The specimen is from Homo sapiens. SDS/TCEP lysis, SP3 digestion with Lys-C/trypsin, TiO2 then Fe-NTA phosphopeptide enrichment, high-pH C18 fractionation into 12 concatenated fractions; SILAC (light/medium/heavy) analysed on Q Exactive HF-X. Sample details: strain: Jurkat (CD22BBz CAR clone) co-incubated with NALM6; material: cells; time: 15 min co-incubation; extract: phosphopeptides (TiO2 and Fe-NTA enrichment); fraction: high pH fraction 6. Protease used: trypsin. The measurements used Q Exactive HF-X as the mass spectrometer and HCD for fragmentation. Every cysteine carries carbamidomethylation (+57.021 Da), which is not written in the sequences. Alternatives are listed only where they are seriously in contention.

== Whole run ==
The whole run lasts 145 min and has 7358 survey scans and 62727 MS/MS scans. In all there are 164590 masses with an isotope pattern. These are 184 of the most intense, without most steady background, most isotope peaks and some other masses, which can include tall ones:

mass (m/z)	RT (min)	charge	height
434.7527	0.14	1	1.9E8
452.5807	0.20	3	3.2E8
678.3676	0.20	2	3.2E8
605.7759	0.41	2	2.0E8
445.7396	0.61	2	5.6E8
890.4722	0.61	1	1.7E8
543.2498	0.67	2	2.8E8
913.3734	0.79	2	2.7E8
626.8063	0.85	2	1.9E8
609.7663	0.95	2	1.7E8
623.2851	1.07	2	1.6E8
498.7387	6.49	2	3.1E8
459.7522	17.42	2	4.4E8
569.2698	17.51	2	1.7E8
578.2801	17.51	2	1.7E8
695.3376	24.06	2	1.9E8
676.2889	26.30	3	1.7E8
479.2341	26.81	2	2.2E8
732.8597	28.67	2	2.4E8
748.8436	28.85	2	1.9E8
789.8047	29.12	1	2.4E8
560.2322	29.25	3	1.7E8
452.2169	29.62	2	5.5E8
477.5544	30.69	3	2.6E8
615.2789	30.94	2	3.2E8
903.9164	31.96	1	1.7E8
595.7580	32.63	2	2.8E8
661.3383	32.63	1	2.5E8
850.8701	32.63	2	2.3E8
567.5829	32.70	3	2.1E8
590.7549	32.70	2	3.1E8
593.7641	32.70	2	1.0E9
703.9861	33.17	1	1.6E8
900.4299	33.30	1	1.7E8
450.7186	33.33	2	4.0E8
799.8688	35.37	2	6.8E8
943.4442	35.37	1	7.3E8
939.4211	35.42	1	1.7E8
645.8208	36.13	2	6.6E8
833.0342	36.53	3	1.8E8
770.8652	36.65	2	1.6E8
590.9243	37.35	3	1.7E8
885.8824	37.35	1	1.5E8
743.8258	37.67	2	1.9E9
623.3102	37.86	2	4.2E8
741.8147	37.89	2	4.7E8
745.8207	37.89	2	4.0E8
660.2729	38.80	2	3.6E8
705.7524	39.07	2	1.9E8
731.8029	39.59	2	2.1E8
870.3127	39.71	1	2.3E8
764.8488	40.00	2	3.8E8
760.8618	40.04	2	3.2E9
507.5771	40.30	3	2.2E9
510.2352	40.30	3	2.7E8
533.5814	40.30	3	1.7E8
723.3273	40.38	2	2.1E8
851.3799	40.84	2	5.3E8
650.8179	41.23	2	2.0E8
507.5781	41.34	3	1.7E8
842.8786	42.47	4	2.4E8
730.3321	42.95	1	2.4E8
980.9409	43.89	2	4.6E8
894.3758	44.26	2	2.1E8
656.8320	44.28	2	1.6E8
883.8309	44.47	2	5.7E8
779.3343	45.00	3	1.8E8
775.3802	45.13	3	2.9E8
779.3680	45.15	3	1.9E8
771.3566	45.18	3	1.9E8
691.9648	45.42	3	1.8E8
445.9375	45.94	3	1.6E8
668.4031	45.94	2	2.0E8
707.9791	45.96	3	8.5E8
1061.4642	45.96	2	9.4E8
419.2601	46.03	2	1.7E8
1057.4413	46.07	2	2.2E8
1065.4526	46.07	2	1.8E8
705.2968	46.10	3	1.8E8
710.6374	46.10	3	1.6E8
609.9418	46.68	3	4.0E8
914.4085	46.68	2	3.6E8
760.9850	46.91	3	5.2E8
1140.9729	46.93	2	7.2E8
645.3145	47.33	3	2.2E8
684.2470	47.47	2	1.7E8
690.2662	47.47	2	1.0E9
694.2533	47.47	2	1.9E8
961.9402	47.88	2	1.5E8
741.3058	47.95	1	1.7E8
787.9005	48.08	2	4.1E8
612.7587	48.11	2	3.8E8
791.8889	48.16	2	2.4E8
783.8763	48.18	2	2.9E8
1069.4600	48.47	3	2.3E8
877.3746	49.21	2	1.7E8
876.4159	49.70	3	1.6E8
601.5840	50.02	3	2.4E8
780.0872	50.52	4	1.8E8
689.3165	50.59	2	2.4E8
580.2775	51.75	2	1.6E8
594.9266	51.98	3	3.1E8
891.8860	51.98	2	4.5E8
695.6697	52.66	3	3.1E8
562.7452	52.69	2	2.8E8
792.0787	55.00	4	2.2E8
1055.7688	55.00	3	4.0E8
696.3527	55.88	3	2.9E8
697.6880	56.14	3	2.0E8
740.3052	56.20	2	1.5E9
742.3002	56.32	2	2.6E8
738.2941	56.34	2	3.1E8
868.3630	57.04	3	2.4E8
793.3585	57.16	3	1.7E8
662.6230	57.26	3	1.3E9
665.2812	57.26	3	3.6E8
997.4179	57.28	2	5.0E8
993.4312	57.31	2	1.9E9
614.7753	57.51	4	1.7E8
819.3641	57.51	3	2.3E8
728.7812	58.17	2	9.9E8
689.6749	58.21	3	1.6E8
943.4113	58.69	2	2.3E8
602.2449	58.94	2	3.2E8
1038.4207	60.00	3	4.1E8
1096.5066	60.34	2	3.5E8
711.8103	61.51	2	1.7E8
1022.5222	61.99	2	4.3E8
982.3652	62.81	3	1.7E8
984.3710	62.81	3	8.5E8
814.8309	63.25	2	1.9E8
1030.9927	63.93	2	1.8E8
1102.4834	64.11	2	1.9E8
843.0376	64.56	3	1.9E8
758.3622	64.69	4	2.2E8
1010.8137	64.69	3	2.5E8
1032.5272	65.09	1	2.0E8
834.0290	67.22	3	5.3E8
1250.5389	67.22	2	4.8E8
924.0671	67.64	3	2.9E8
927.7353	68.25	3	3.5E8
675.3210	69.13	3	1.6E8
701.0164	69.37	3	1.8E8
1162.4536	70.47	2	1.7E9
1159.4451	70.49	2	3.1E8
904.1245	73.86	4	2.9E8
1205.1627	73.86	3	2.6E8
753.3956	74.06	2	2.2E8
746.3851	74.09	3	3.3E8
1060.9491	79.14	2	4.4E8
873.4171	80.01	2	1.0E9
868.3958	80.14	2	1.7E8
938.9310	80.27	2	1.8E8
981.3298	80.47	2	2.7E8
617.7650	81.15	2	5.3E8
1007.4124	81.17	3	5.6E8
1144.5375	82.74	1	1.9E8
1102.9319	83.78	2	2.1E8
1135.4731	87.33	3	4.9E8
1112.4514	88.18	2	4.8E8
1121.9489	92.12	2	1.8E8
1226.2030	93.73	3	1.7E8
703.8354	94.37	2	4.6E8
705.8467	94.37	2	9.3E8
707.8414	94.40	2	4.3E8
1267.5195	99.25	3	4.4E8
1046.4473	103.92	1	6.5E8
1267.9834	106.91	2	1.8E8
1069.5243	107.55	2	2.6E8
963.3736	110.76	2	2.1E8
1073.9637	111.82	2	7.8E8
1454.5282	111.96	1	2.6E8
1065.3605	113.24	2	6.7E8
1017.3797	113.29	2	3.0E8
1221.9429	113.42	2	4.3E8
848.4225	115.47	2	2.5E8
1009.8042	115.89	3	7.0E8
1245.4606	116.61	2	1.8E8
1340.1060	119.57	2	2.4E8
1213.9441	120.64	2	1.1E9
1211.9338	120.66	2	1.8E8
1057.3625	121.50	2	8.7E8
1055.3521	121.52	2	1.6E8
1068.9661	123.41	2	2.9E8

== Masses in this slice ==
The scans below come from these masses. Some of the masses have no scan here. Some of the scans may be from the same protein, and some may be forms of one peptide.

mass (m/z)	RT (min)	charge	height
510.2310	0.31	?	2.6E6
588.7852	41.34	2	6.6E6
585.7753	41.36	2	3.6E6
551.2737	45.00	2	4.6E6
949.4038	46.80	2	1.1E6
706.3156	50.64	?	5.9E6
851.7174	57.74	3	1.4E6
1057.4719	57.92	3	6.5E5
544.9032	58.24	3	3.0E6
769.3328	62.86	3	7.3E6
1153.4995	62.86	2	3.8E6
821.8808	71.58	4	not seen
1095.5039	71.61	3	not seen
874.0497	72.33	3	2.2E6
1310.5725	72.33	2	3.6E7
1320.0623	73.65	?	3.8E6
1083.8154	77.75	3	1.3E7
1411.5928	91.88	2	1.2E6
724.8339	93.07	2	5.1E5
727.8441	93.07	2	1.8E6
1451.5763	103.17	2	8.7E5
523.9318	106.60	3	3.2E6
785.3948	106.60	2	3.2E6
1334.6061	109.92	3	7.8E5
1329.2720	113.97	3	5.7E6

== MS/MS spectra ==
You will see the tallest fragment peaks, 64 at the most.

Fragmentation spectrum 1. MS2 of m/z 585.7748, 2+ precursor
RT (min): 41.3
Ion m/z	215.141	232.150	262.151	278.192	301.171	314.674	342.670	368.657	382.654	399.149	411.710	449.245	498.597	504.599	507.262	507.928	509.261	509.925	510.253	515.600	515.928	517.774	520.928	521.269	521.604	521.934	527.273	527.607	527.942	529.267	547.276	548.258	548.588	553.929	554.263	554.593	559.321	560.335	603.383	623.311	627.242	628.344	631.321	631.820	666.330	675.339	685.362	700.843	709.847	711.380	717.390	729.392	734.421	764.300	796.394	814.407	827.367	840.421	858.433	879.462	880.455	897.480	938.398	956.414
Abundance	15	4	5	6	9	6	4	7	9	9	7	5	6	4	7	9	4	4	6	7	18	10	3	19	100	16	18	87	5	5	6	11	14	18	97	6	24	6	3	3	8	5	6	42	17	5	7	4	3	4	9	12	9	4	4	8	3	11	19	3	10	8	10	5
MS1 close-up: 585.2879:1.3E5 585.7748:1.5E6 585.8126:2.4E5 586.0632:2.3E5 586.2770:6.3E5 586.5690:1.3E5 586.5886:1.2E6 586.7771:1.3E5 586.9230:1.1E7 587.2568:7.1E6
Assigned peaks: {"215.14": "b2", "262.15": "y2", "314.67": "y6-H3PO4^2", "559.32": "y5", "628.34": "y6-H3PO4", "729.39": "y7-H3PO4", "827.37": "y7", "858.43": "y8-H3PO4", "938.40": "y8-H2O", "956.41": "y8"}
Candidate peptides:
1. TIETS(+79.97)PSLSR | 90%
From: Fanconi anemia group I protein (FANCI, Q9NVI1)

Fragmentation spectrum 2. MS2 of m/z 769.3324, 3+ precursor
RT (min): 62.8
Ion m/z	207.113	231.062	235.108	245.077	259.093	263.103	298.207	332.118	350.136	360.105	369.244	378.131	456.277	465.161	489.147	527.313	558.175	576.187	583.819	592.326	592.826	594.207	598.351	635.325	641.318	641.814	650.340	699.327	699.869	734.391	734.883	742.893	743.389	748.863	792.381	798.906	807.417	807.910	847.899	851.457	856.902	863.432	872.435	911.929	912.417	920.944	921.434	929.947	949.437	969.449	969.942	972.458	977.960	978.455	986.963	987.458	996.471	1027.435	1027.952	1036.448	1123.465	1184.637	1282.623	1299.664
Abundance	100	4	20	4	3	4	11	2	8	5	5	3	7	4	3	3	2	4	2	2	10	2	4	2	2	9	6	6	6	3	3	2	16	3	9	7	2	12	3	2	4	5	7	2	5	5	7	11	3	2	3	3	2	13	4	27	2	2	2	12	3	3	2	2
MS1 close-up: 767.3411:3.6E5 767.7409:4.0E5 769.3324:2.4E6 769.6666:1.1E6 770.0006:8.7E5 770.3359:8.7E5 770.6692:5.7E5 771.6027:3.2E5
Assigned peaks: {"207.11": "a2", "231.06": "internal DD", "235.11": "b2", "245.08": "internal DE", "259.09": "internal EE", "263.10": "internal FD", "298.21": "y2", "350.14": "b3", "360.11": "internal DDE", "369.24": "y3", "378.13": "internal FDD", "456.28": "y4", "465.16": "b4", "489.15": "internal DDEE", "527.31": "y5", "592.83": "y12-H3PO4^2", "594.21": "b5", "598.35": "y6", "641.81": "y12^2", "650.34": "y13-H3PO4^2", "699.33": "y13^2", "699.87": "y14-H3PO4^2", "743.39": "y15-H3PO4^2", "748.86": "y14^2", "792.38": "y15^2", "807.91": "y16-H3PO4^2", "847.90": "y16-H2O^2", "851.46": "y9-H3PO4", "856.90": "y16^2", "872.44": "y17-H3PO4^2", "912.42": "y17-H2O^2", "929.95": "y18-H3PO4^2", "949.44": "y9", "987.46": "y19-H3PO4^2", "1027.44": "y19-H2O^2", "1036.45": "y19^2", "1184.64": "y12-H3PO4", "1282.62": "y12", "1299.66": "y13-H3PO4"}
Candidate peptides:
1. SFDDEESVDGNR(+6.02)PSS(+79.97)AASAFK(+4.03) | 50%
2. SFDDEESVDGNR(+6.02)PS(+79.97)SAASAFK(+4.03) | 50%
Positional isomers that this scan does not fully resolve.
From: CLIP-associating protein 2 (CLASP2, O75122)

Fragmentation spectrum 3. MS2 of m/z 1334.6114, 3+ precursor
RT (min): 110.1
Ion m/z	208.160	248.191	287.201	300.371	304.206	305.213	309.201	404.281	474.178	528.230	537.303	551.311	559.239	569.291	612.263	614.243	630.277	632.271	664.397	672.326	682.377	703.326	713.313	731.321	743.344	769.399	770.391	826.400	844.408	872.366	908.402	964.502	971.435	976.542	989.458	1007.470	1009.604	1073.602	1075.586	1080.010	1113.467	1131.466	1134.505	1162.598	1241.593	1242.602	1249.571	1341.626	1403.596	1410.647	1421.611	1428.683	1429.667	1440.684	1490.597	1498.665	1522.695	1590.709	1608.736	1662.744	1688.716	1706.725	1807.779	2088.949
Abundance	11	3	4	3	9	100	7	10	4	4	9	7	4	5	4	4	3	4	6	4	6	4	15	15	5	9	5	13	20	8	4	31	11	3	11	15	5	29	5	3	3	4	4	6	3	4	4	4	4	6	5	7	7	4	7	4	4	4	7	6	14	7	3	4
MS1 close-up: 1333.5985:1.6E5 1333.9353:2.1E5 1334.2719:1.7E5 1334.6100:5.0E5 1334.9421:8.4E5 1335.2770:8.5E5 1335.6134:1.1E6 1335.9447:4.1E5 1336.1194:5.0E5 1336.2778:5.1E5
Assigned peaks: {"208.16": "y2", "287.20": "y3-H2O", "305.21": "y3", "404.28": "y4", "474.18": "b5", "528.23": "internal PSVED", "537.30": "y10^2", "551.31": "y5", "614.24": "b7-H2O", "664.40": "y6", "703.33": "a8", "713.31": "b8-H2O", "731.32": "b8", "826.40": "b9-H2O", "844.41": "b9", "976.54": "y9", "989.46": "b10-H2O", "1007.47": "b10", "1009.60": "y10-CH4SO", "1073.60": "y10", "1341.63": "y12", "1410.65": "y13-H2O", "1428.68": "y13"}
Candidate peptides:
1. TAGEDTGVIYPSVEDSQEVCTTSFSTS(+79.97)PPSQLM(+15.99)VPGK(+4.03) | 70%
2. TAGEDTGVIYPSVEDSQEVCTTSFST(+79.97)SPPSQLM(+15.99)VPGK(+4.03) | 10%
3. TAGEDTGVIYPSVEDSQEVCTTSFS(+79.97)TSPPSQLM(+15.99)VPGK(+4.03) | 5%
Positional isomers that this scan does not fully resolve.
From: Isoform 2 of Autophagy-related protein 13 (ATG13, O75143-2) (or a close relative)

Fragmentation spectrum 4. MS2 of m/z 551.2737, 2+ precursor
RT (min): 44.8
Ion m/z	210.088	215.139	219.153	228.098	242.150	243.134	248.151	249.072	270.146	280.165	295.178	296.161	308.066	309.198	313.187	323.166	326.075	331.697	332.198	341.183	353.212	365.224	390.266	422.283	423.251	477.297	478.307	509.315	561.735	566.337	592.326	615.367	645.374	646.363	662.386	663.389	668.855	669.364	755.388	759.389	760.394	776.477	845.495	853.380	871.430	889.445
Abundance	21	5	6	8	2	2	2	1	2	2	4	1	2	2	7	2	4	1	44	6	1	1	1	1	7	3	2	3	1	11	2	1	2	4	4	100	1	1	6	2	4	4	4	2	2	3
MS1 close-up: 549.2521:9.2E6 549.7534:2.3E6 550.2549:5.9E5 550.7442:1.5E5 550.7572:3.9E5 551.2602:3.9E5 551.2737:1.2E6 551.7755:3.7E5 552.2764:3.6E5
Assigned peaks: {"228.10": "b3-H3PO4", "242.15": "internal LQ", "308.07": "b3-H2O", "309.20": "y2", "326.08": "b3", "332.20": "y6^2", "341.18": "b4-H3PO4", "422.28": "y3", "423.25": "y8-H3PO4^2", "509.32": "y4", "566.34": "y5", "645.37": "y6-H2O", "646.36": "y6-NH3", "663.39": "y6", "776.48": "y7", "845.50": "y8-H3PO4"}
Candidate peptides:
1. ASS(+79.97)LPGSLQR(+6.02) | 85%
2. AS(+79.97)SLPGSLQR(+6.02) | 15%
Positional isomers that this scan does not fully resolve.
From: CLIP-associating protein 2 (CLASP2, O75122)

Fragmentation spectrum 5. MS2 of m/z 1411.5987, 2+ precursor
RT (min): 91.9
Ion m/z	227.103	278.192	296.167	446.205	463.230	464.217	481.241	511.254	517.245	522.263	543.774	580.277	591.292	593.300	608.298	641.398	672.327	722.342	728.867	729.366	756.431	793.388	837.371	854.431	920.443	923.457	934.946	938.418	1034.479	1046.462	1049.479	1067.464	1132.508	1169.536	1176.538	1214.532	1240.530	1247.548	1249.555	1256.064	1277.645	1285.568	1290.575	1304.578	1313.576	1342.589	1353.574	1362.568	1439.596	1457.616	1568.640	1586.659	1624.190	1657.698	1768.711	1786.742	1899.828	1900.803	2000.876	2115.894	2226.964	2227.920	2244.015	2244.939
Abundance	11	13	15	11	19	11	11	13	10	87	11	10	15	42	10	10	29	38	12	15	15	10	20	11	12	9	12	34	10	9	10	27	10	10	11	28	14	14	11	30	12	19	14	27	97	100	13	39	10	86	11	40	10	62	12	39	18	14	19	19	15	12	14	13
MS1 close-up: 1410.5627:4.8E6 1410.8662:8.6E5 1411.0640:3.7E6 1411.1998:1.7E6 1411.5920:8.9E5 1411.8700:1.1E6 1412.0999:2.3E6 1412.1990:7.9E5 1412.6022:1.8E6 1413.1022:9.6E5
Assigned peaks: {"227.10": "internal PE", "296.17": "y2", "481.24": "b6-H3PO4", "511.25": "internal PGIQD", "522.26": "y4", "593.30": "y5", "722.34": "y6", "837.37": "y7", "938.42": "y8", "1067.46": "y9", "1214.53": "y10", "1247.55": "y23-NH3^2", "1256.06": "y23^2", "1285.57": "y11", "1290.58": "y24-H3PO4^2", "1342.59": "y12", "1439.60": "y13-H2O", "1457.62": "y13", "1568.64": "y14-H2O", "1586.66": "y14", "1657.70": "y15", "1786.74": "y16", "1899.83": "y17", "2000.88": "y18", "2115.89": "y19"}
Candidate peptides:
1. GSS(+79.97)PGIQDTLEAEDGAFETDEAPEDR(+6.02) | 85%
From: WD repeat-containing protein 3 (WDR3, Q9UNX4)

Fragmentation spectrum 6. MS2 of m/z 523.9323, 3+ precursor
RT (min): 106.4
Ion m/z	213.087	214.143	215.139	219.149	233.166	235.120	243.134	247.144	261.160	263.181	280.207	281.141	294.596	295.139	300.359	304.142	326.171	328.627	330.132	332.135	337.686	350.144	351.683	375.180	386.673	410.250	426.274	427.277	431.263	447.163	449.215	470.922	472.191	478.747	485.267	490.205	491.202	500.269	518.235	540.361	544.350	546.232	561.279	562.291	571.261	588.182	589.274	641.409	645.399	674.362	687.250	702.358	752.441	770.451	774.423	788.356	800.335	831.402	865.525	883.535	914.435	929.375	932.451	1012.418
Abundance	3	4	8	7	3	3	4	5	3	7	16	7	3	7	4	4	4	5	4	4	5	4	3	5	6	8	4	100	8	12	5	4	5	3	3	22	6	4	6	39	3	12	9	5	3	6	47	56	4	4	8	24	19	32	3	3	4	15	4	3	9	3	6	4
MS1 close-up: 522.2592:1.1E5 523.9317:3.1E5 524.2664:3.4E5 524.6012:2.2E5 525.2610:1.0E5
Assigned peaks: {"214.14": "y3^2", "215.14": "internal TI", "219.15": "internal FV-CO", "233.17": "internal IF-CO", "235.12": "internal PH", "243.13": "internal LE", "247.14": "internal FV", "261.16": "internal IF", "263.18": "y2-NH3", "280.21": "y2", "294.60": "b5^2", "295.14": "b6-H3PO4^2", "350.14": "internal PHD", "351.68": "b7-H3PO4^2", "375.18": "b4-H3PO4", "410.25": "y3-NH3", "427.28": "y3", "449.22": "internal PHDV", "490.21": "b5-H3PO4", "540.36": "y4", "588.18": "b5", "589.27": "b6-H3PO4", "641.41": "y5", "687.25": "b6", "702.36": "b7-H3PO4", "752.44": "y6-H2O", "770.45": "y6", "800.34": "b7", "831.40": "b8-H3PO4", "865.53": "y7-H2O", "883.54": "y7", "929.38": "b8", "932.45": "b9-H3PO4", "1012.42": "b9-H2O"}
Candidate peptides:
1. AS(+79.97)PHDVLETIFVR(+6.02) | 99%
From: Isoform 2 of Autophagy-related protein 13 (ATG13, O75143-2) (or a close relative)

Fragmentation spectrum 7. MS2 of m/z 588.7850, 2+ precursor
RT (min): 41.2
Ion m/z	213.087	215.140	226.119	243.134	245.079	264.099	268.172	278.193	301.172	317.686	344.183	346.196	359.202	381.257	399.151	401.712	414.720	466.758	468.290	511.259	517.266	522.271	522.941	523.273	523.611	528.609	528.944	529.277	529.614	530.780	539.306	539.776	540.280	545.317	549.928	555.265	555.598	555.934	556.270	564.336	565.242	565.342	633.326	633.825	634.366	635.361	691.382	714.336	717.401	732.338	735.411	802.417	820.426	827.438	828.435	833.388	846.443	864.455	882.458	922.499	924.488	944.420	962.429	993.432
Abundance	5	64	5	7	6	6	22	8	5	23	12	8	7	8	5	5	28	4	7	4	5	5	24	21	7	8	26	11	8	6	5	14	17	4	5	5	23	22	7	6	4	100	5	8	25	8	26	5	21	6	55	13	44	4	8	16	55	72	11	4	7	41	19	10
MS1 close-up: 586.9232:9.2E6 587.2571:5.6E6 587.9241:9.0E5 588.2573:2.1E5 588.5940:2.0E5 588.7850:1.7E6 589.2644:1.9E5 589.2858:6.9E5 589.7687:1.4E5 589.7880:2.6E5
Relative to scan 1, the neutral mass is about 6.02 Da heavier. Shared peaks include that scan's b2. Moved by the same mass: scan 1's y2 to 268.17, y5 to 565.34, y7 to 833.39, y8 to 962.43.
Assigned peaks: {"215.14": "b2", "243.13": "internal IE", "268.17": "y2", "317.69": "y6-H3PO4^2", "344.18": "b3", "381.26": "y3", "468.29": "y4", "565.34": "y5", "634.37": "y6-H3PO4", "714.34": "y6-H2O", "732.34": "y6", "735.41": "y7-H3PO4", "833.39": "y7", "864.46": "y8-H3PO4", "944.42": "y8-H2O", "962.43": "y8"}
Candidate peptides:
1. TIETS(+79.97)PSLSR(+6.02) | 99%
From: Fanconi anemia group I protein (FANCI, Q9NVI1)

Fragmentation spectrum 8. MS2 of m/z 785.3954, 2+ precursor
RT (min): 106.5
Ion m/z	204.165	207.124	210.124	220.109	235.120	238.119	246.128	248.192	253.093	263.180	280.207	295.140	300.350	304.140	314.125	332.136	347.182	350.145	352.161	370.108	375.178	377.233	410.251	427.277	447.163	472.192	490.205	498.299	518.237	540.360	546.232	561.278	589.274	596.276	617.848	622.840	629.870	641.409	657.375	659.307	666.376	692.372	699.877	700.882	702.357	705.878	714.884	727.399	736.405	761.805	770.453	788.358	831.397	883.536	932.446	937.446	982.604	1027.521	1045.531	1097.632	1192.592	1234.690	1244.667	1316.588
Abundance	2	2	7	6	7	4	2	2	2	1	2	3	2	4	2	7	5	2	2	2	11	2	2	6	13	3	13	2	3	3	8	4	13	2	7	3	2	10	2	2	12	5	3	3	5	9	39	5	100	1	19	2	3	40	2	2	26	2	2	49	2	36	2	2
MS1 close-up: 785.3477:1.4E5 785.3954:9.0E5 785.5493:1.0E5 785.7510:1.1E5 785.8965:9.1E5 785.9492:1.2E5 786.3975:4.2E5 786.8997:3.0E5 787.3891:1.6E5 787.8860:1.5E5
The same neutral mass as scan 6, in a different charge state and at about the same time. Recurring here: scan 6's y2, y3, y4, y5, y6 and y7.
Assigned peaks: {"207.12": "internal PH-CO", "235.12": "internal PH", "238.12": "b3-H3PO4", "253.09": "internal HD", "263.18": "y2-NH3", "280.21": "y2", "295.14": "b6-H3PO4^2", "350.15": "internal PHD", "352.16": "internal HDV", "375.18": "b4-H3PO4", "410.25": "y3-NH3", "427.28": "y3", "490.21": "b5-H3PO4", "540.36": "y4", "589.27": "b6-H3PO4", "617.85": "y10^2", "641.41": "y5", "657.38": "y11-H2O^2", "666.38": "y11^2", "700.88": "y12-H3PO4^2", "702.36": "b7-H3PO4", "736.41": "prec-H3PO4^2", "770.45": "y6", "831.40": "b8-H3PO4", "883.54": "y7", "932.45": "b9-H3PO4", "982.60": "y8", "1045.53": "b10-H3PO4", "1097.63": "y9", "1192.59": "b11-H3PO4", "1234.69": "y10"}
Candidate peptides:
1. AS(+79.97)PHDVLETIFVR(+6.02) | 99%
From: Isoform 2 of Autophagy-related protein 13 (ATG13, O75143-2) (or a close relative)

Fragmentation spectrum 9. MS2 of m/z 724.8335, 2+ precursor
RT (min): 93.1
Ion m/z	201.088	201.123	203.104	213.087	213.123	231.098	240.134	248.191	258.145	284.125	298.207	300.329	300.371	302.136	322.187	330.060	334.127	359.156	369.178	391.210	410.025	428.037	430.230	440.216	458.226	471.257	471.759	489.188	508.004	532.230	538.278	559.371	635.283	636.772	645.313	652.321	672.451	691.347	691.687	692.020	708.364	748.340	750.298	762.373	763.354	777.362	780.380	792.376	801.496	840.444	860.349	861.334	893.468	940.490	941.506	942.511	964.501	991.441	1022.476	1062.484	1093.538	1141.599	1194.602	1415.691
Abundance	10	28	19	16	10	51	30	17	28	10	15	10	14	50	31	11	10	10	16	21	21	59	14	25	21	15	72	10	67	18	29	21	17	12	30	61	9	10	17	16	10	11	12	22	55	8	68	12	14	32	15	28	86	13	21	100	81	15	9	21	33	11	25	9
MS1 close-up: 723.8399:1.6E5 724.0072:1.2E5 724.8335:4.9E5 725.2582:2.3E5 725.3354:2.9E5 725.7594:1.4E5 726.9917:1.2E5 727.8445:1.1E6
Assigned peaks: {"240.13": "b3-H2O", "258.15": "b3", "284.13": "internal TEA-H2O", "302.14": "internal TEA", "322.19": "y2", "369.18": "b4-H2O", "391.21": "y3-H3PO4", "430.23": "a5", "440.22": "b5-H2O", "458.23": "b5", "489.19": "y3", "538.28": "y4-H3PO4", "652.32": "y5-H3PO4", "750.30": "y5", "780.38": "y6-H3PO4", "860.35": "y6-H2O", "861.33": "y6-NH3", "893.47": "y7-H3PO4", "964.50": "y8-H3PO4", "991.44": "y7", "1062.48": "y8", "1093.54": "y9-H3PO4", "1194.60": "y10-H3PO4"}
Candidate peptides:
1. GVTEAIQNFS(+79.97)FR | 99%
From: CLIP-associating protein 2 (CLASP2, O75122)

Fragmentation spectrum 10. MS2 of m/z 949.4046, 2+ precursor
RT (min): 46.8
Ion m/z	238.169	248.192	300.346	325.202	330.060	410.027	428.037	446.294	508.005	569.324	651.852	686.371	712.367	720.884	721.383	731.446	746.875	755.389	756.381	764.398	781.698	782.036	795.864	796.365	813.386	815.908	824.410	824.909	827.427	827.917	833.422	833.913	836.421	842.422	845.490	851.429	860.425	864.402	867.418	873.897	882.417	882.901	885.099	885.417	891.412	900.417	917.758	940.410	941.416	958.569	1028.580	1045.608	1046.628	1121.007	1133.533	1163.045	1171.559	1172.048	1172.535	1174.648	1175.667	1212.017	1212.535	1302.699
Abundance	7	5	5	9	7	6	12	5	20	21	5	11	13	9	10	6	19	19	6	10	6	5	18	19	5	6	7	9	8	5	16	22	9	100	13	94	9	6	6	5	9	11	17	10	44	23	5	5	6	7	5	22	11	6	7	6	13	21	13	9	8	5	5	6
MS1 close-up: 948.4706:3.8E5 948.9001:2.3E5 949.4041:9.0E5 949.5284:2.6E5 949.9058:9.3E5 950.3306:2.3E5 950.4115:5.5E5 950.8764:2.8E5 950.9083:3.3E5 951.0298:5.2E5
Assigned peaks: {"238.17": "y2", "325.20": "y3", "569.32": "y5", "651.85": "y11^2", "686.37": "y12-H3PO4^2", "731.45": "y6", "813.39": "y14-H3PO4^2", "845.49": "y7", "900.42": "prec-H3PO4^2", "940.41": "prec-H2O^2", "958.57": "y8", "1028.58": "y9-NH3", "1045.61": "y9", "1174.65": "y10", "1302.70": "y11"}
Candidate peptides:
1. SSSS(+79.97)S(+79.97)QESLNR(+6.02)PFSSK(+4.03) | 45%
2. SSS(+79.97)SS(+79.97)QESLNR(+6.02)PFSSK(+4.03) | 20%
3. S(+79.97)SSSS(+79.97)QESLNR(+6.02)PFSSK(+4.03) | 15%
Positional isomers that this scan does not fully resolve.
From: CLIP-associating protein 2 (CLASP2, O75122), if the peptide is right

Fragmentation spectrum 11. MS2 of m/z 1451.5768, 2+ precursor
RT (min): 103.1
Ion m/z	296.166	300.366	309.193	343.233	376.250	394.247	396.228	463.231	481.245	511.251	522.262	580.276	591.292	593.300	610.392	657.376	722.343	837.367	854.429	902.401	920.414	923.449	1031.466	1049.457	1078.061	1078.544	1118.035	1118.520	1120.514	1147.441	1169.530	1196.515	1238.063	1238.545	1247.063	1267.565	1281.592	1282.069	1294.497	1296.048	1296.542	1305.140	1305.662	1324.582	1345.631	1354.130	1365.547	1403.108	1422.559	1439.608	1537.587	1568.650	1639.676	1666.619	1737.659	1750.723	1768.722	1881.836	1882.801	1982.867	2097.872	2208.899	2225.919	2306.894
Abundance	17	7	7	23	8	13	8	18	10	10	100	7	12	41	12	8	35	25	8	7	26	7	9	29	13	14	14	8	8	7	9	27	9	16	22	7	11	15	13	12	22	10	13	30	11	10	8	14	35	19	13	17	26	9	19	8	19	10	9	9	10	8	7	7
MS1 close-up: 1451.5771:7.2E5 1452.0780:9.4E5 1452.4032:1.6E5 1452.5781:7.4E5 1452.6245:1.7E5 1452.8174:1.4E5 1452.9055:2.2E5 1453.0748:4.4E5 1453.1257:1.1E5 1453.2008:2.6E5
Relative to scan 5, the neutral mass is about 79.96 Da heavier. The peaks in common include scan 5's y2, y4, y5, y6 and y7. Moved by the same mass: that scan's y9 to 1147.44, y10 to 1294.50, y12 to 1422.56, y14 to 1666.62, y15 to 1737.66.
Assigned peaks: {"296.17": "y2", "396.23": "internal PGIQ", "481.25": "b6-H3PO4", "511.25": "internal PGIQD", "522.26": "y4", "593.30": "y5", "722.34": "y6", "837.37": "y7", "920.41": "y8-H3PO4", "1049.46": "y9-H3PO4", "1147.44": "y9", "1196.52": "y10-H3PO4", "1247.06": "y23-H3PO4^2", "1267.57": "b13-H3PO4", "1294.50": "y10", "1296.05": "y23^2", "1296.54": "y23^2 iso1", "1324.58": "y12-H3PO4", "1365.55": "b13", "1422.56": "y12", "1439.61": "b15-H3PO4", "1537.59": "b15", "1568.65": "y14-H3PO4", "1639.68": "y15-H3PO4", "1666.62": "y14", "1737.66": "y15", "1768.72": "y16-H3PO4", "1881.84": "y17-H3PO4", "1982.87": "y18-H3PO4", "2097.87": "y19-H3PO4", "2225.92": "y20-H3PO4", "2306.89": "y20-NH3"}
Candidate peptides:
1. GSS(+79.97)PGIQDTLEAEDGAFET(+79.97)DEAPEDR(+6.02) | 80%
2. GS(+79.97)SPGIQDTLEAEDGAFET(+79.97)DEAPEDR(+6.02) | 15%
Positional isomers that this scan does not fully resolve.
From: WD repeat-containing protein 3 (WDR3, Q9UNX4)

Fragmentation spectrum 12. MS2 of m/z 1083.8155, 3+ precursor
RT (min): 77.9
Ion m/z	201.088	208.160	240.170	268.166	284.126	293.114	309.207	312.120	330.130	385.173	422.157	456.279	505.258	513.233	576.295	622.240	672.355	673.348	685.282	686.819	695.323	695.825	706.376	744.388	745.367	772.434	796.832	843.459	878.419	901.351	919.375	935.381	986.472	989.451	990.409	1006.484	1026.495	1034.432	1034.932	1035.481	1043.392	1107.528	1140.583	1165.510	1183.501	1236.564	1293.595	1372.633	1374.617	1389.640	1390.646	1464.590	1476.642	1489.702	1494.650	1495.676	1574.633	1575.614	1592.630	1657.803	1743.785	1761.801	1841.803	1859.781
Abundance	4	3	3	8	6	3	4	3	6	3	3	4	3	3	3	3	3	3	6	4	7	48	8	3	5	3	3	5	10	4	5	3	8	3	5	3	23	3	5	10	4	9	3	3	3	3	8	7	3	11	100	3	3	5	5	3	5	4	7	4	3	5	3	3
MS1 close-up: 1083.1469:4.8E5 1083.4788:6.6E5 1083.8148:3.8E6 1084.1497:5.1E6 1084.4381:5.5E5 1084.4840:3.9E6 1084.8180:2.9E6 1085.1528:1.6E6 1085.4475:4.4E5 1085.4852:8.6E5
Assigned peaks: {"201.09": "b2", "208.16": "y2", "268.17": "internal PAV", "284.13": "internal PGE", "293.11": "internal EY", "309.21": "y3", "312.12": "b3-H2O", "330.13": "b3", "385.17": "internal PGET", "422.16": "internal EYE", "456.28": "y4", "505.26": "internal K(+4.03)EDQ", "513.23": "internal PGETQ", "622.24": "b5", "686.82": "y13-H2O^2", "695.83": "y13^2", "706.38": "y6", "745.37": "y14^2", "796.83": "b13^2", "878.42": "y8", "919.38": "b8-H3PO4", "989.45": "y9-NH3", "990.41": "b9-H3PO4", "1006.48": "y9", "1107.53": "y10", "1236.56": "y11", "1293.60": "y12", "1372.63": "y13-H2O", "1390.65": "y13", "1464.59": "b12", "1489.70": "y14", "1494.65": "b13-H3PO4", "1574.63": "b13-H2O", "1575.61": "b13-NH3", "1592.63": "b13", "1657.80": "y16", "1761.80": "b16-H3PO4", "1841.80": "b16-H2O", "1859.78": "b16"}
Candidate peptides:
1. EAEYEES(+79.97)VAK(+4.03)EDQPAVPGETQGDSYFTGK(+4.03) | 99%
From: WD repeat-containing protein 3 (WDR3, Q9UNX4)

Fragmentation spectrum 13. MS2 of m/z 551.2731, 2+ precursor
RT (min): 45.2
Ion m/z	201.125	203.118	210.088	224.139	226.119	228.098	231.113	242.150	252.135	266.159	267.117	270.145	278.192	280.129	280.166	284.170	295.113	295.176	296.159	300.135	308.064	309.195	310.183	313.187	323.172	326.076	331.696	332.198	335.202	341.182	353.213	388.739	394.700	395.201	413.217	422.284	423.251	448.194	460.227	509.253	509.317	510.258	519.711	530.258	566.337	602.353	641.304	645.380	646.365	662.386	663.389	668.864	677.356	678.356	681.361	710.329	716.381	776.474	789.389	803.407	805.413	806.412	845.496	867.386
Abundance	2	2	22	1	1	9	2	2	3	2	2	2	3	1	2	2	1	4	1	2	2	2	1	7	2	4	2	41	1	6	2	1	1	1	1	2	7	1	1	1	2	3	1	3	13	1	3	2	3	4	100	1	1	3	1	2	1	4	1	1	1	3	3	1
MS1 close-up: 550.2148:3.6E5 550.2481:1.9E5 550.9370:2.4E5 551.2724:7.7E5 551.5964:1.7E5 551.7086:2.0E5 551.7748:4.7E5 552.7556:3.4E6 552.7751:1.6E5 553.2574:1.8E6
The same precursor as scan 4 and at about the same time. Recurring here: scan 4's b3, y2, y3, y4, y5, y6, y6^2 and y7.
Assigned peaks: {"201.13": "internal SL", "228.10": "b3-H3PO4", "242.15": "internal LQ", "308.06": "b3-H2O", "309.20": "y2", "326.08": "b3", "332.20": "y6^2", "341.18": "b4-H3PO4", "388.74": "y7^2", "422.28": "y3", "423.25": "y8-H3PO4^2", "509.32": "y4", "566.34": "y5", "645.38": "y6-H2O", "646.37": "y6-NH3", "663.39": "y6", "776.47": "y7", "845.50": "y8-H3PO4"}
Candidate peptides:
1. ASS(+79.97)LPGSLQR(+6.02) | 80%
2. AS(+79.97)SLPGSLQR(+6.02) | 15%
Positional isomers that this scan does not fully resolve.
From: CLIP-associating protein 2 (CLASP2, O75122)

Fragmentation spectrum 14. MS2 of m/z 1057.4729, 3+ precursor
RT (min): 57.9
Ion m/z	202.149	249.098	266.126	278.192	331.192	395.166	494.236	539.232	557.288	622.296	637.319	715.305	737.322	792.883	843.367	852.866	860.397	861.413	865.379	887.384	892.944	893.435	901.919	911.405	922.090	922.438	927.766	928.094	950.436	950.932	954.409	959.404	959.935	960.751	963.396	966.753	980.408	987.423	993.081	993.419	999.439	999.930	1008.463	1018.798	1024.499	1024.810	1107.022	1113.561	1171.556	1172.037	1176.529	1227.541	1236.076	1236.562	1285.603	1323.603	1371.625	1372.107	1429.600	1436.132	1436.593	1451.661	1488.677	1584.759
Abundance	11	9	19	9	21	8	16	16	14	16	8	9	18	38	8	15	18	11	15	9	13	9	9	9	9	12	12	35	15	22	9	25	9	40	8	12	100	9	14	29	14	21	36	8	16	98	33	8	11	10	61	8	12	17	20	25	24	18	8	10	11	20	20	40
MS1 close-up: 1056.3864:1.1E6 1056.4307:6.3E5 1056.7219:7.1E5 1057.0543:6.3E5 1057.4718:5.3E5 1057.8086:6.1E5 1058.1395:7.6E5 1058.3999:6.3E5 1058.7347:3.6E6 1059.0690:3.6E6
Assigned peaks: {"202.15": "b2-H3PO4", "331.19": "b3-H3PO4", "557.29": "y10^2", "637.32": "y5", "792.88": "y15^2", "860.40": "b8-H3PO4", "892.94": "y17^2", "963.40": "b18-NH3^2", "999.44": "y19-NH3^2", "1024.50": "y9-H2O", "1024.81": "prec-H3PO4^3", "1107.02": "y21^2", "1113.56": "y10", "1171.56": "y22^2", "1227.54": "y23-NH3^2", "1236.08": "y23^2", "1285.60": "y12", "1371.63": "y26^2", "1436.13": "y27^2", "1488.68": "b14-H3PO4", "1584.76": "y15"}
Candidate peptides:
1. S(+79.97)K(+4.03)EGDVEEPTDDSLPTTGDAGGR(+6.02)EPMEEK(+4.03) | 90%
From: General transcription factor 3C polypeptide 4 (GTF3C4, Q9UKN8)

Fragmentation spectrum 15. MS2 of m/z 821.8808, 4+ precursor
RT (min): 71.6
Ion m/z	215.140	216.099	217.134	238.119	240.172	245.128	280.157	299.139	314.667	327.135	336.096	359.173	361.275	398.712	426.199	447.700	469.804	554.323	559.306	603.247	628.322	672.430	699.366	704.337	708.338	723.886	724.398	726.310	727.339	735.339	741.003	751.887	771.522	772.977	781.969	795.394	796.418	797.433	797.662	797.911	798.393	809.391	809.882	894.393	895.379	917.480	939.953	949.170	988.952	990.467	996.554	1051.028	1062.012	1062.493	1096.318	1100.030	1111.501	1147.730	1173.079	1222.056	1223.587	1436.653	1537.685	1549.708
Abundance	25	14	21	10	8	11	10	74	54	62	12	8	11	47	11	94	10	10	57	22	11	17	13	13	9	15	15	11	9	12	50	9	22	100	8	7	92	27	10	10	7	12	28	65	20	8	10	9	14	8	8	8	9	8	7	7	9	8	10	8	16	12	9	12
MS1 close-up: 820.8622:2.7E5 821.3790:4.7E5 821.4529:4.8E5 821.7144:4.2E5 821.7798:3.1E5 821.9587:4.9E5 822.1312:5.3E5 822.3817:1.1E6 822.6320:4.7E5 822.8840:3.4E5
Assigned peaks: {"216.10": "internal NT", "280.16": "y5^2", "299.14": "a2", "314.67": "y6-H3PO4^2", "327.14": "b2", "336.10": "internal PAS(+79.97)", "398.71": "y8-H3PO4^2", "426.20": "b3", "447.70": "y8^2", "559.31": "y5", "628.32": "y6-H3PO4", "699.37": "y7-H3PO4", "726.31": "y6", "796.42": "y8-H3PO4", "894.39": "y8", "990.47": "y9-NH3", "1051.03": "y20-H3PO4^2", "1062.49": "b18^2", "1100.03": "y20^2"}
Candidate peptides:
1. YYVNTTTNETTWER(+6.02)PSSSPGIPAS(+79.97)PGSHR(+6.02) | 90%
From: Growth arrest-specific protein 7 (GAS7, O60861)

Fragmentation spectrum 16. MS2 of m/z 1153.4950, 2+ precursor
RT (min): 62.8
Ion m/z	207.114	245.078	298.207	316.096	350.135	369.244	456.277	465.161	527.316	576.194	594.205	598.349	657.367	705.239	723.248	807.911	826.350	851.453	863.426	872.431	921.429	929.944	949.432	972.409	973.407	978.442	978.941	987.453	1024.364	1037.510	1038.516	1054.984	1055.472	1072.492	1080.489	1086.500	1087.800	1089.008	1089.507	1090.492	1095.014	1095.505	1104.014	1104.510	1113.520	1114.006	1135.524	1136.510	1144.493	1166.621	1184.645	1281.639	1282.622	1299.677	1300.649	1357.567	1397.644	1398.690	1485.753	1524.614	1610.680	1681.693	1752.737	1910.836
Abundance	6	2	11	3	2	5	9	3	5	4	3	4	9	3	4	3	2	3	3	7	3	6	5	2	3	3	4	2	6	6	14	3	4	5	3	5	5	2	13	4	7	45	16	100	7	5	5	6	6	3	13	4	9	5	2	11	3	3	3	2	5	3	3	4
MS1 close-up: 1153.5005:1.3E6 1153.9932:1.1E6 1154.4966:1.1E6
Assigned peaks: {"207.11": "a2", "245.08": "internal DE", "298.21": "y2", "350.14": "b3", "369.24": "y3", "456.28": "y4", "465.16": "b4", "527.32": "y5", "576.19": "b5-H2O", "594.21": "b5", "598.35": "y6", "705.24": "b6-H2O", "723.25": "b6", "807.91": "y16-H3PO4^2", "851.45": "y9-H3PO4", "872.43": "y17-H3PO4^2", "921.43": "y17^2", "929.94": "y18-H3PO4^2", "949.43": "y9", "978.94": "y18^2", "987.45": "y19-H3PO4^2", "1024.36": "b9", "1104.51": "prec-H3PO4^2", "1144.49": "prec-H2O^2", "1184.65": "y12-H3PO4", "1282.62": "y12", "1299.68": "y13-H3PO4", "1357.57": "b12", "1397.64": "y13", "1485.75": "y15-H3PO4", "1524.61": "b14-NH3", "1610.68": "b15-H3PO4", "1681.69": "b16-H3PO4", "1752.74": "b17-H3PO4", "1910.84": "b19-H3PO4"}
Candidate peptides:
1. SFDDEESVDGNR(+6.02)PSS(+79.97)AASAFK(+4.03) | 65%
2. SFDDEESVDGNR(+6.02)PS(+79.97)SAASAFK(+4.03) | 30%
Positional isomers that this scan does not fully resolve.
From: CLIP-associating protein 2 (CLASP2, O75122)

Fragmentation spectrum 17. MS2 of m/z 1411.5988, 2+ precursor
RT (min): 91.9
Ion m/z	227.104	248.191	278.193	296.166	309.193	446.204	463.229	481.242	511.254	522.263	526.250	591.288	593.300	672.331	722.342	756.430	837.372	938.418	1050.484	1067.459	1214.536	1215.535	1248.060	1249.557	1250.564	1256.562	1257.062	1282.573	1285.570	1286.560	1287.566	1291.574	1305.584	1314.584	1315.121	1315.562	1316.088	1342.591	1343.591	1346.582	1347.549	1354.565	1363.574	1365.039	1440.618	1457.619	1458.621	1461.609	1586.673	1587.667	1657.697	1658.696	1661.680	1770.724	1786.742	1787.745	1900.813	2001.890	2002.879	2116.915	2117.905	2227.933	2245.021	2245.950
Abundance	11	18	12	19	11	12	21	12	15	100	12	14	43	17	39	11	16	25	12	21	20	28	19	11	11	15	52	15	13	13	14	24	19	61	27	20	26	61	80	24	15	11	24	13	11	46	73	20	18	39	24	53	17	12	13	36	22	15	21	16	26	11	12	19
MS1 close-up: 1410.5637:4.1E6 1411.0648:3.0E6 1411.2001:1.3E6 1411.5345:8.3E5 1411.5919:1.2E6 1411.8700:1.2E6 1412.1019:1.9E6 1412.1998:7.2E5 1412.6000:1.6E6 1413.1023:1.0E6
Same precursor as scan 5 and at about the same time. Shared peaks include that scan's y9, y10, y11, y12, y13, y14, y15 and y16.
Assigned peaks: {"296.17": "y2", "481.24": "b6-H3PO4", "511.25": "internal PGIQD", "522.26": "y4", "593.30": "y5", "722.34": "y6", "837.37": "y7", "938.42": "y8", "1067.46": "y9", "1214.54": "y10", "1215.54": "y10 iso1", "1285.57": "y11", "1342.59": "y12", "1343.59": "y12 iso1", "1347.55": "b13-H2O", "1457.62": "y13", "1458.62": "y13 iso1", "1586.67": "y14", "1657.70": "y15", "1786.74": "y16"}
Candidate peptides:
1. GSS(+79.97)PGIQDTLEAEDGAFETDEAPEDR(+6.02) | 60%
2. GS(+79.97)SPGIQDTLEAEDGAFETDEAPEDR(+6.02) | 15%
3. GSSPGIQDT(+79.97)LEAEDGAFETDEAPEDR(+6.02) | 10%
Positional isomers that this scan does not fully resolve.
From: WD repeat-containing protein 3 (WDR3, Q9UNX4)

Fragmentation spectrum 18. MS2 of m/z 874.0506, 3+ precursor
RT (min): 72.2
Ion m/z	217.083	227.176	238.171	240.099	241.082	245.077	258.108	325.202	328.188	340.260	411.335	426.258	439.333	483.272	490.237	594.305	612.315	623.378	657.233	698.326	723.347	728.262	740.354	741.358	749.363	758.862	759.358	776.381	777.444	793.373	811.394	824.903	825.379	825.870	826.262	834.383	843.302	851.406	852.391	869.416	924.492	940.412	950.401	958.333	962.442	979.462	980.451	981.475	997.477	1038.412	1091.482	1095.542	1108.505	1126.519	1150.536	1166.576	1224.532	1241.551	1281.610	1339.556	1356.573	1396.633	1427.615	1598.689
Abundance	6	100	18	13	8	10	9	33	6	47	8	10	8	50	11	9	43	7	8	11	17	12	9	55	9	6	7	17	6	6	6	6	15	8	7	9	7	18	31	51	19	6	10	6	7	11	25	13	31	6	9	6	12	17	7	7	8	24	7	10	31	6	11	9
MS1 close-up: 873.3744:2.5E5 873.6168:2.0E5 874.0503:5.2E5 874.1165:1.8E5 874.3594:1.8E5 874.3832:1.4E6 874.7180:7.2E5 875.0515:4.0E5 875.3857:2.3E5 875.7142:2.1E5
Assigned peaks: {"217.08": "internal DE-CO", "227.18": "b2", "238.17": "y2", "240.10": "internal EQ-H2O", "245.08": "internal DE", "258.11": "internal EQ", "325.20": "y3", "328.19": "internal LVD", "340.26": "b3", "411.34": "a4", "439.33": "b4", "483.27": "y5", "490.24": "y9-H2O^2", "594.31": "y6-H2O", "612.32": "y6", "623.38": "b6-H3PO4", "723.35": "y7-H2O", "741.36": "y7", "851.41": "y8-H2O", "852.39": "y8-NH3", "869.42": "y8", "924.49": "b9-H3PO4", "950.40": "y18^2", "979.46": "y9-H2O", "980.45": "y9-NH3", "997.48": "y9", "1108.51": "y10-H2O", "1126.52": "y10", "1241.55": "y11", "1281.61": "b13-H3PO4", "1339.56": "y12-NH3", "1356.57": "y12", "1396.63": "b14-H3PO4", "1427.62": "y13", "1598.69": "y15"}
Candidate peptides:
1. ILLVDS(+79.97)PGM(+15.99)GNADDEQQEEGTSSK(+4.03) | 99%
From: General transcription factor 3C polypeptide 4 (GTF3C4, Q9UKN8)

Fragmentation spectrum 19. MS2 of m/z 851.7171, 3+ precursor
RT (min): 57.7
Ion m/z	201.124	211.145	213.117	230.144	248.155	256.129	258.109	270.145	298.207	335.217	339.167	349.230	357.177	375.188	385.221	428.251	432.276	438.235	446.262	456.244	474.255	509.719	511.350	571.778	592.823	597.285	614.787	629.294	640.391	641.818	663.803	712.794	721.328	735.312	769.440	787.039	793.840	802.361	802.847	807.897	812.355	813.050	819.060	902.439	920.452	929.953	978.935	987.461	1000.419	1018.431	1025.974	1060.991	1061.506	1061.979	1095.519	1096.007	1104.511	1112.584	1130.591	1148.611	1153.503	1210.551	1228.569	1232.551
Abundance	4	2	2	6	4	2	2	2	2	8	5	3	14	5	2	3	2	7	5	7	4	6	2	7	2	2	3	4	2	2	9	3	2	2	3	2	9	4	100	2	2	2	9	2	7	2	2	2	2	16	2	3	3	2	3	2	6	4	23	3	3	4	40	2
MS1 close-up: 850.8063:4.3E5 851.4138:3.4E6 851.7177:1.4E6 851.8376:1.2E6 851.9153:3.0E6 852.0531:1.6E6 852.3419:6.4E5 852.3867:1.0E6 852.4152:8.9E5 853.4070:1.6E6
Assigned peaks: {"230.14": "b2-H2O", "248.16": "b2", "298.21": "y2", "592.82": "y12-H3PO4^2", "597.29": "b5", "641.82": "y12^2", "712.79": "b13-H2O^2", "793.84": "b14-H2O^2", "802.85": "b14^2", "807.90": "y16-H3PO4^2", "819.06": "prec-H3PO4^3", "929.95": "y18-H3PO4^2", "978.94": "y18^2", "987.46": "y19-H3PO4^2", "1060.99": "y20-H3PO4^2", "1104.51": "y21-H3PO4^2", "1153.50": "y21^2", "1210.55": "y22-H2O^2"}
Candidate peptides:
1. DK(+4.03)SFDDEESVDGNR(+6.02)PSSAAS(+79.97)AFK(+4.03) | 35%
2. DK(+4.03)SFDDEESVDGNR(+6.02)PSS(+79.97)AASAFK(+4.03) | 30%
3. DK(+4.03)SFDDEESVDGNR(+6.02)PS(+79.97)SAASAFK(+4.03) | 20%
Positional isomers that this scan does not fully resolve.
From: CLIP-associating protein 2 (CLASP2, O75122)

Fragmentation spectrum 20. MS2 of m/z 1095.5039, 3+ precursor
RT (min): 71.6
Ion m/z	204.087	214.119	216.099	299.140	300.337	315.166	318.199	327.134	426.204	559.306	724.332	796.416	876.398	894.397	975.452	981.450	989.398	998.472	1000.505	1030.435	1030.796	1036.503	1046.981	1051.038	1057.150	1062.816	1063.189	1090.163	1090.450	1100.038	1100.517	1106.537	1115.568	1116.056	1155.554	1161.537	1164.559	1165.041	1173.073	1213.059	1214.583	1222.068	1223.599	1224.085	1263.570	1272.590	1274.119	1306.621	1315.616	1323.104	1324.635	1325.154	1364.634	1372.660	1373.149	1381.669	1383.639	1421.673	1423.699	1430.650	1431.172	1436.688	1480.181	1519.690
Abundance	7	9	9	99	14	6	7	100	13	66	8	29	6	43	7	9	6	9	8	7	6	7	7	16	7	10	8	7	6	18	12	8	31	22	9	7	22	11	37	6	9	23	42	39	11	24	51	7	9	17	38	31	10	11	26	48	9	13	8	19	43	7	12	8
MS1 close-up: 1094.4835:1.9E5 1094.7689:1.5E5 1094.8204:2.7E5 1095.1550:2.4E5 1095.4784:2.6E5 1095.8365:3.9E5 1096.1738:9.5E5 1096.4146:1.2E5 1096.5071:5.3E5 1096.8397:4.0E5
Same neutral mass as scan 15, in a different charge state and at about the same time. Shared peaks include scan 15's b2, b3, y5, y8 and y20^2.
Assigned peaks: {"214.12": "internal VN", "216.10": "internal NT", "299.14": "a2", "315.17": "internal VNT", "318.20": "y2", "327.13": "b2", "426.20": "b3", "559.31": "y5", "724.33": "b6-H2O", "796.42": "y8-H3PO4", "876.40": "y8-H2O", "894.40": "y8", "975.45": "b16^2", "1000.51": "y19-H3PO4^2", "1051.04": "y20-H3PO4^2", "1100.04": "y20^2", "1115.57": "y21-H3PO4^2", "1155.55": "y21-H2O^2", "1161.54": "y11", "1164.56": "y21^2", "1213.06": "y22-NH3^2", "1263.57": "y23-NH3^2", "1364.63": "y25-NH3^2", "1373.15": "y25^2", "1421.67": "y26-NH3^2", "1519.69": "y15"}
Candidate peptides:
1. YYVNTTTNETTWER(+6.02)PSSSPGIPAS(+79.97)PGSHR(+6.02) | 90%
From: Growth arrest-specific protein 7 (GAS7, O60861)

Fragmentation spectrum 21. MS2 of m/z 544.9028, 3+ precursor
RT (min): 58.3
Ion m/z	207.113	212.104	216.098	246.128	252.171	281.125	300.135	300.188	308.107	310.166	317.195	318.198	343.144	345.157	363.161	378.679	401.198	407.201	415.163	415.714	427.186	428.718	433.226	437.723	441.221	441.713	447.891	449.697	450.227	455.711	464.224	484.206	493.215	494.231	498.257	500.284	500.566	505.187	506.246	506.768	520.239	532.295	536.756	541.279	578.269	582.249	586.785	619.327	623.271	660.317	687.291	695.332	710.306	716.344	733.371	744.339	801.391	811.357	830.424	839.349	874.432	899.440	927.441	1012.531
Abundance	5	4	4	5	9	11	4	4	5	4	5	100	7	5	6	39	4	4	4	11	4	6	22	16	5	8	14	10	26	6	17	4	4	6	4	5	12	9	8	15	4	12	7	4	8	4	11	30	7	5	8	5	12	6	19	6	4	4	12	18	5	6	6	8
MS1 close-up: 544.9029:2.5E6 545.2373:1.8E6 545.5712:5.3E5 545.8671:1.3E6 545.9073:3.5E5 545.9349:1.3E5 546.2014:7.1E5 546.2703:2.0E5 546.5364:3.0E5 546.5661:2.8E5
Assigned peaks: {"212.10": "internal PN", "216.10": "b2", "300.19": "y2-H2O", "308.11": "internal FC", "310.17": "y5^2", "318.20": "y2", "345.16": "b3-H2O", "407.20": "y7-NH3^2", "415.71": "y7^2", "433.23": "y3", "450.23": "y8-H3PO4^2", "505.19": "b4-H2O", "506.77": "y9-H3PO4^2", "532.30": "y4", "586.79": "y10-H3PO4^2", "619.33": "y5", "660.32": "y11-H3PO4^2", "716.34": "y6-NH3", "733.37": "y6", "830.42": "y7", "899.44": "y8-H3PO4", "1012.53": "y9-H3PO4"}
Candidate peptides:
1. QSFCLS(+79.97)PNSVDHR(+6.02) | 99%
From: Zinc finger protein 250 (ZNF250, P15622)

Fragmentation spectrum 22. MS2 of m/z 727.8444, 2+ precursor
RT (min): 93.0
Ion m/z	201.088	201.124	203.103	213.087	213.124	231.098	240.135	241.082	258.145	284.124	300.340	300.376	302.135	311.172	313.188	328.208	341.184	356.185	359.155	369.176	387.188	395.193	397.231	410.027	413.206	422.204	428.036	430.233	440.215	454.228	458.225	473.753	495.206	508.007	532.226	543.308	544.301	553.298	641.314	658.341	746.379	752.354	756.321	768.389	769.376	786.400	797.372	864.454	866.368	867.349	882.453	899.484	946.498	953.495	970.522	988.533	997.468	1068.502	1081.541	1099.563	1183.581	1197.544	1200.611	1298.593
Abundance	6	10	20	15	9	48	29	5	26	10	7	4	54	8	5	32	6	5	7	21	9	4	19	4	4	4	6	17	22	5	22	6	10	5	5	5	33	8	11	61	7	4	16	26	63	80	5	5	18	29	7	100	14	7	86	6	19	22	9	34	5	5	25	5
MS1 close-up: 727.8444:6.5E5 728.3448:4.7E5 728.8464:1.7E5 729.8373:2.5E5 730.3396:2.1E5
Against scan 9, this peptide measures about 6.02 Da heavier. Recurring here: scan 9's b3 and b5. Moved by the same mass: scan 9's y2 to 328.21, y3 to 495.21, y5 to 756.32, y7 to 997.47, y8 to 1068.50.
Assigned peaks: {"201.09": "internal EA", "201.12": "internal VT", "203.10": "internal TE-CO", "213.09": "internal TE-H2O", "231.10": "internal TE", "240.14": "b3-H2O", "258.15": "b3", "284.12": "internal TEA-H2O", "302.14": "internal TEA", "313.19": "internal AIQ", "328.21": "y2", "369.18": "b4-H2O", "387.19": "b4", "397.23": "y3-H3PO4", "430.23": "a5", "440.22": "b5-H2O", "458.23": "b5", "495.21": "y3", "544.30": "y4-H3PO4", "553.30": "b6-H2O", "658.34": "y5-H3PO4", "756.32": "y5", "786.40": "y6-H3PO4", "866.37": "y6-H2O", "867.35": "y6-NH3", "899.48": "y7-H3PO4", "970.52": "y8-H3PO4", "997.47": "y7", "1068.50": "y8", "1099.56": "y9-H3PO4", "1197.54": "y9", "1200.61": "y10-H3PO4", "1298.59": "y10"}
Candidate peptides:
1. GVTEAIQNFS(+79.97)FR(+6.02) | 99%
From: CLIP-associating protein 2 (CLASP2, O75122)

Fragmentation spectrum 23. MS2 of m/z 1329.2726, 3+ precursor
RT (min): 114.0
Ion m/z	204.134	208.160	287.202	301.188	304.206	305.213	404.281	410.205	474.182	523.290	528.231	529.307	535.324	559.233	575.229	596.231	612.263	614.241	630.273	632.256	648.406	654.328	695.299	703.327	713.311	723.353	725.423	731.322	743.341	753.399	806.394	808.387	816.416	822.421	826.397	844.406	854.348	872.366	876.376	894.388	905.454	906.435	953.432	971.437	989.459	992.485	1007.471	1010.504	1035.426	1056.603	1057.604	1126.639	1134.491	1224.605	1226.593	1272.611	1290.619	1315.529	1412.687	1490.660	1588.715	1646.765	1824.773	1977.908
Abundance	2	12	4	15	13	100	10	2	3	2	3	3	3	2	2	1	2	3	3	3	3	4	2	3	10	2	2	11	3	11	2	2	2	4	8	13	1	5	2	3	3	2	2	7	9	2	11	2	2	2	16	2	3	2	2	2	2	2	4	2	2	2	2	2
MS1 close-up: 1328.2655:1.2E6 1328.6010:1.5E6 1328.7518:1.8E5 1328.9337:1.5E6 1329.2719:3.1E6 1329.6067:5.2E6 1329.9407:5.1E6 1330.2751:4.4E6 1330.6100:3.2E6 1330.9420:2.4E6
Assigned peaks: {"208.16": "y2", "287.20": "y3-H2O", "305.21": "y3", "404.28": "y4", "410.21": "internal PPSQ", "474.18": "b5", "523.29": "internal PPSQL", "528.23": "internal PSVED", "529.31": "y10^2", "535.32": "y5", "575.23": "b6", "614.24": "b7-H2O", "632.26": "b7", "648.41": "y6", "654.33": "y12-H2O^2", "703.33": "a8", "713.31": "b8-H2O", "731.32": "b8", "816.42": "a9", "826.40": "b9-H2O", "844.41": "b9", "989.46": "b10-H2O", "1007.47": "b10", "1057.60": "y10", "1126.64": "y11-H3PO4", "1224.61": "y11", "1272.61": "b13-H2O", "1290.62": "b13", "1412.69": "y13", "1646.77": "y15", "1977.91": "b19"}
Candidate peptides:
1. TAGEDTGVIYPSVEDSQEVCTTSFSTS(+79.97)PPSQLMVPGK(+4.03) | 90%
From: Isoform 2 of Autophagy-related protein 13 (ATG13, O75143-2) (or a close relative)

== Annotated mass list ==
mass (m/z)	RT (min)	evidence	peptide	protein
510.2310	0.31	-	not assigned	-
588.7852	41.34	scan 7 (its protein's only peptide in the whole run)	TIETS(+79.97)PSLSR(+6.02)	FANCI (rests on one peptide)
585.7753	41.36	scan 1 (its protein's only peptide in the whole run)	TIETS(+79.97)PSLSR	FANCI (rests on one peptide)
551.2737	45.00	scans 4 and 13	ASS(+79.97)LPGSLQR(+6.02) (site uncertain)	CLASP2
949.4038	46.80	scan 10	SSSS(+79.97)S(+79.97)QESLNR(+6.02)PFSSK(+4.03) (only a guess)	CLASP2, if the peptide is right
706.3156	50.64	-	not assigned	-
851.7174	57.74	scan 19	DK(+4.03)SFDDEESVDGNR(+6.02)PSSAAS(+79.97)AFK(+4.03) (site uncertain)	CLASP2
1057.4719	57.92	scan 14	S(+79.97)K(+4.03)EGDVEEPTDDSLPTTGDAGGR(+6.02)EPMEEK(+4.03)	GTF3C4
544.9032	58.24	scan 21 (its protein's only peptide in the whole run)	QSFCLS(+79.97)PNSVDHR(+6.02)	ZNF250 (rests on one peptide)
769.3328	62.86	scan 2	SFDDEESVDGNR(+6.02)PSS(+79.97)AASAFK(+4.03) (site uncertain)	CLASP2
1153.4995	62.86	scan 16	SFDDEESVDGNR(+6.02)PSS(+79.97)AASAFK(+4.03) (site uncertain)	CLASP2
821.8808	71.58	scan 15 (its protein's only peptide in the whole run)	YYVNTTTNETTWER(+6.02)PSSSPGIPAS(+79.97)PGSHR(+6.02)	GAS7 (rests on one peptide)
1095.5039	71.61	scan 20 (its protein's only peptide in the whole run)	YYVNTTTNETTWER(+6.02)PSSSPGIPAS(+79.97)PGSHR(+6.02)	GAS7 (rests on one peptide)
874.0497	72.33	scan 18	ILLVDS(+79.97)PGM(+15.99)GNADDEQQEEGTSSK(+4.03)	GTF3C4
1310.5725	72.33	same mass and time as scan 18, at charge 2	ILLVDS(+79.97)PGM(+15.99)GNADDEQQEEGTSSK(+4.03)	GTF3C4
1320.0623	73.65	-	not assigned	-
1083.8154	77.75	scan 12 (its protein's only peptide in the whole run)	EAEYEES(+79.97)VAK(+4.03)EDQPAVPGETQGDSYFTGK(+4.03)	WDR3 (rests on one peptide)
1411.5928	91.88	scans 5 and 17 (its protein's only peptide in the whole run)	GSS(+79.97)PGIQDTLEAEDGAFETDEAPEDR(+6.02)	WDR3 (rests on one peptide)
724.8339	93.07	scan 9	GVTEAIQNFS(+79.97)FR	CLASP2
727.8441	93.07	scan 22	GVTEAIQNFS(+79.97)FR(+6.02)	CLASP2
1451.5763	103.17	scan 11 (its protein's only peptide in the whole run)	GSS(+79.97)PGIQDTLEAEDGAFET(+79.97)DEAPEDR(+6.02) (site uncertain)	WDR3 (rests on one peptide)
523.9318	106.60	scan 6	AS(+79.97)PHDVLETIFVR(+6.02)	ATG13 (or a close relative)
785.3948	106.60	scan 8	AS(+79.97)PHDVLETIFVR(+6.02)	ATG13 (or a close relative)
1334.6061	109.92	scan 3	TAGEDTGVIYPSVEDSQEVCTTSFSTS(+79.97)PPSQLM(+15.99)VPGK(+4.03) (site uncertain)	ATG13 (or a close relative)
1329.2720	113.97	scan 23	TAGEDTGVIYPSVEDSQEVCTTSFSTS(+79.97)PPSQLMVPGK(+4.03)	ATG13 (or a close relative)

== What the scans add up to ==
- Scans 2, 4, 9, 13, 16, 19 and 22: 4 peptides of CLIP-associating protein 2 (CLASP2, O75122). These scans cover residues 6-28, 358-367 and 943-954 of its 1294 residues. Scan 10 may belong here too.
- Scans 3, 6, 8 and 23: 2 peptides of Isoform 2 of Autophagy-related protein 13 (ATG13, O75143-2). These scans cover residues 233-269 and 323-335 of its 480 residues. Each could also come from a close relative.
- Scans 5, 11, 12 and 17: 2 peptides of WD repeat-containing protein 3 (WDR3, Q9UNX4). These scans cover residues 239-264 and 720-748 of its 943 residues.
- Scans 14 and 18: 2 peptides of General transcription factor 3C polypeptide 4 (GTF3C4, Q9UKN8). These scans cover residues 606-629 and 640-668 of its 822 residues.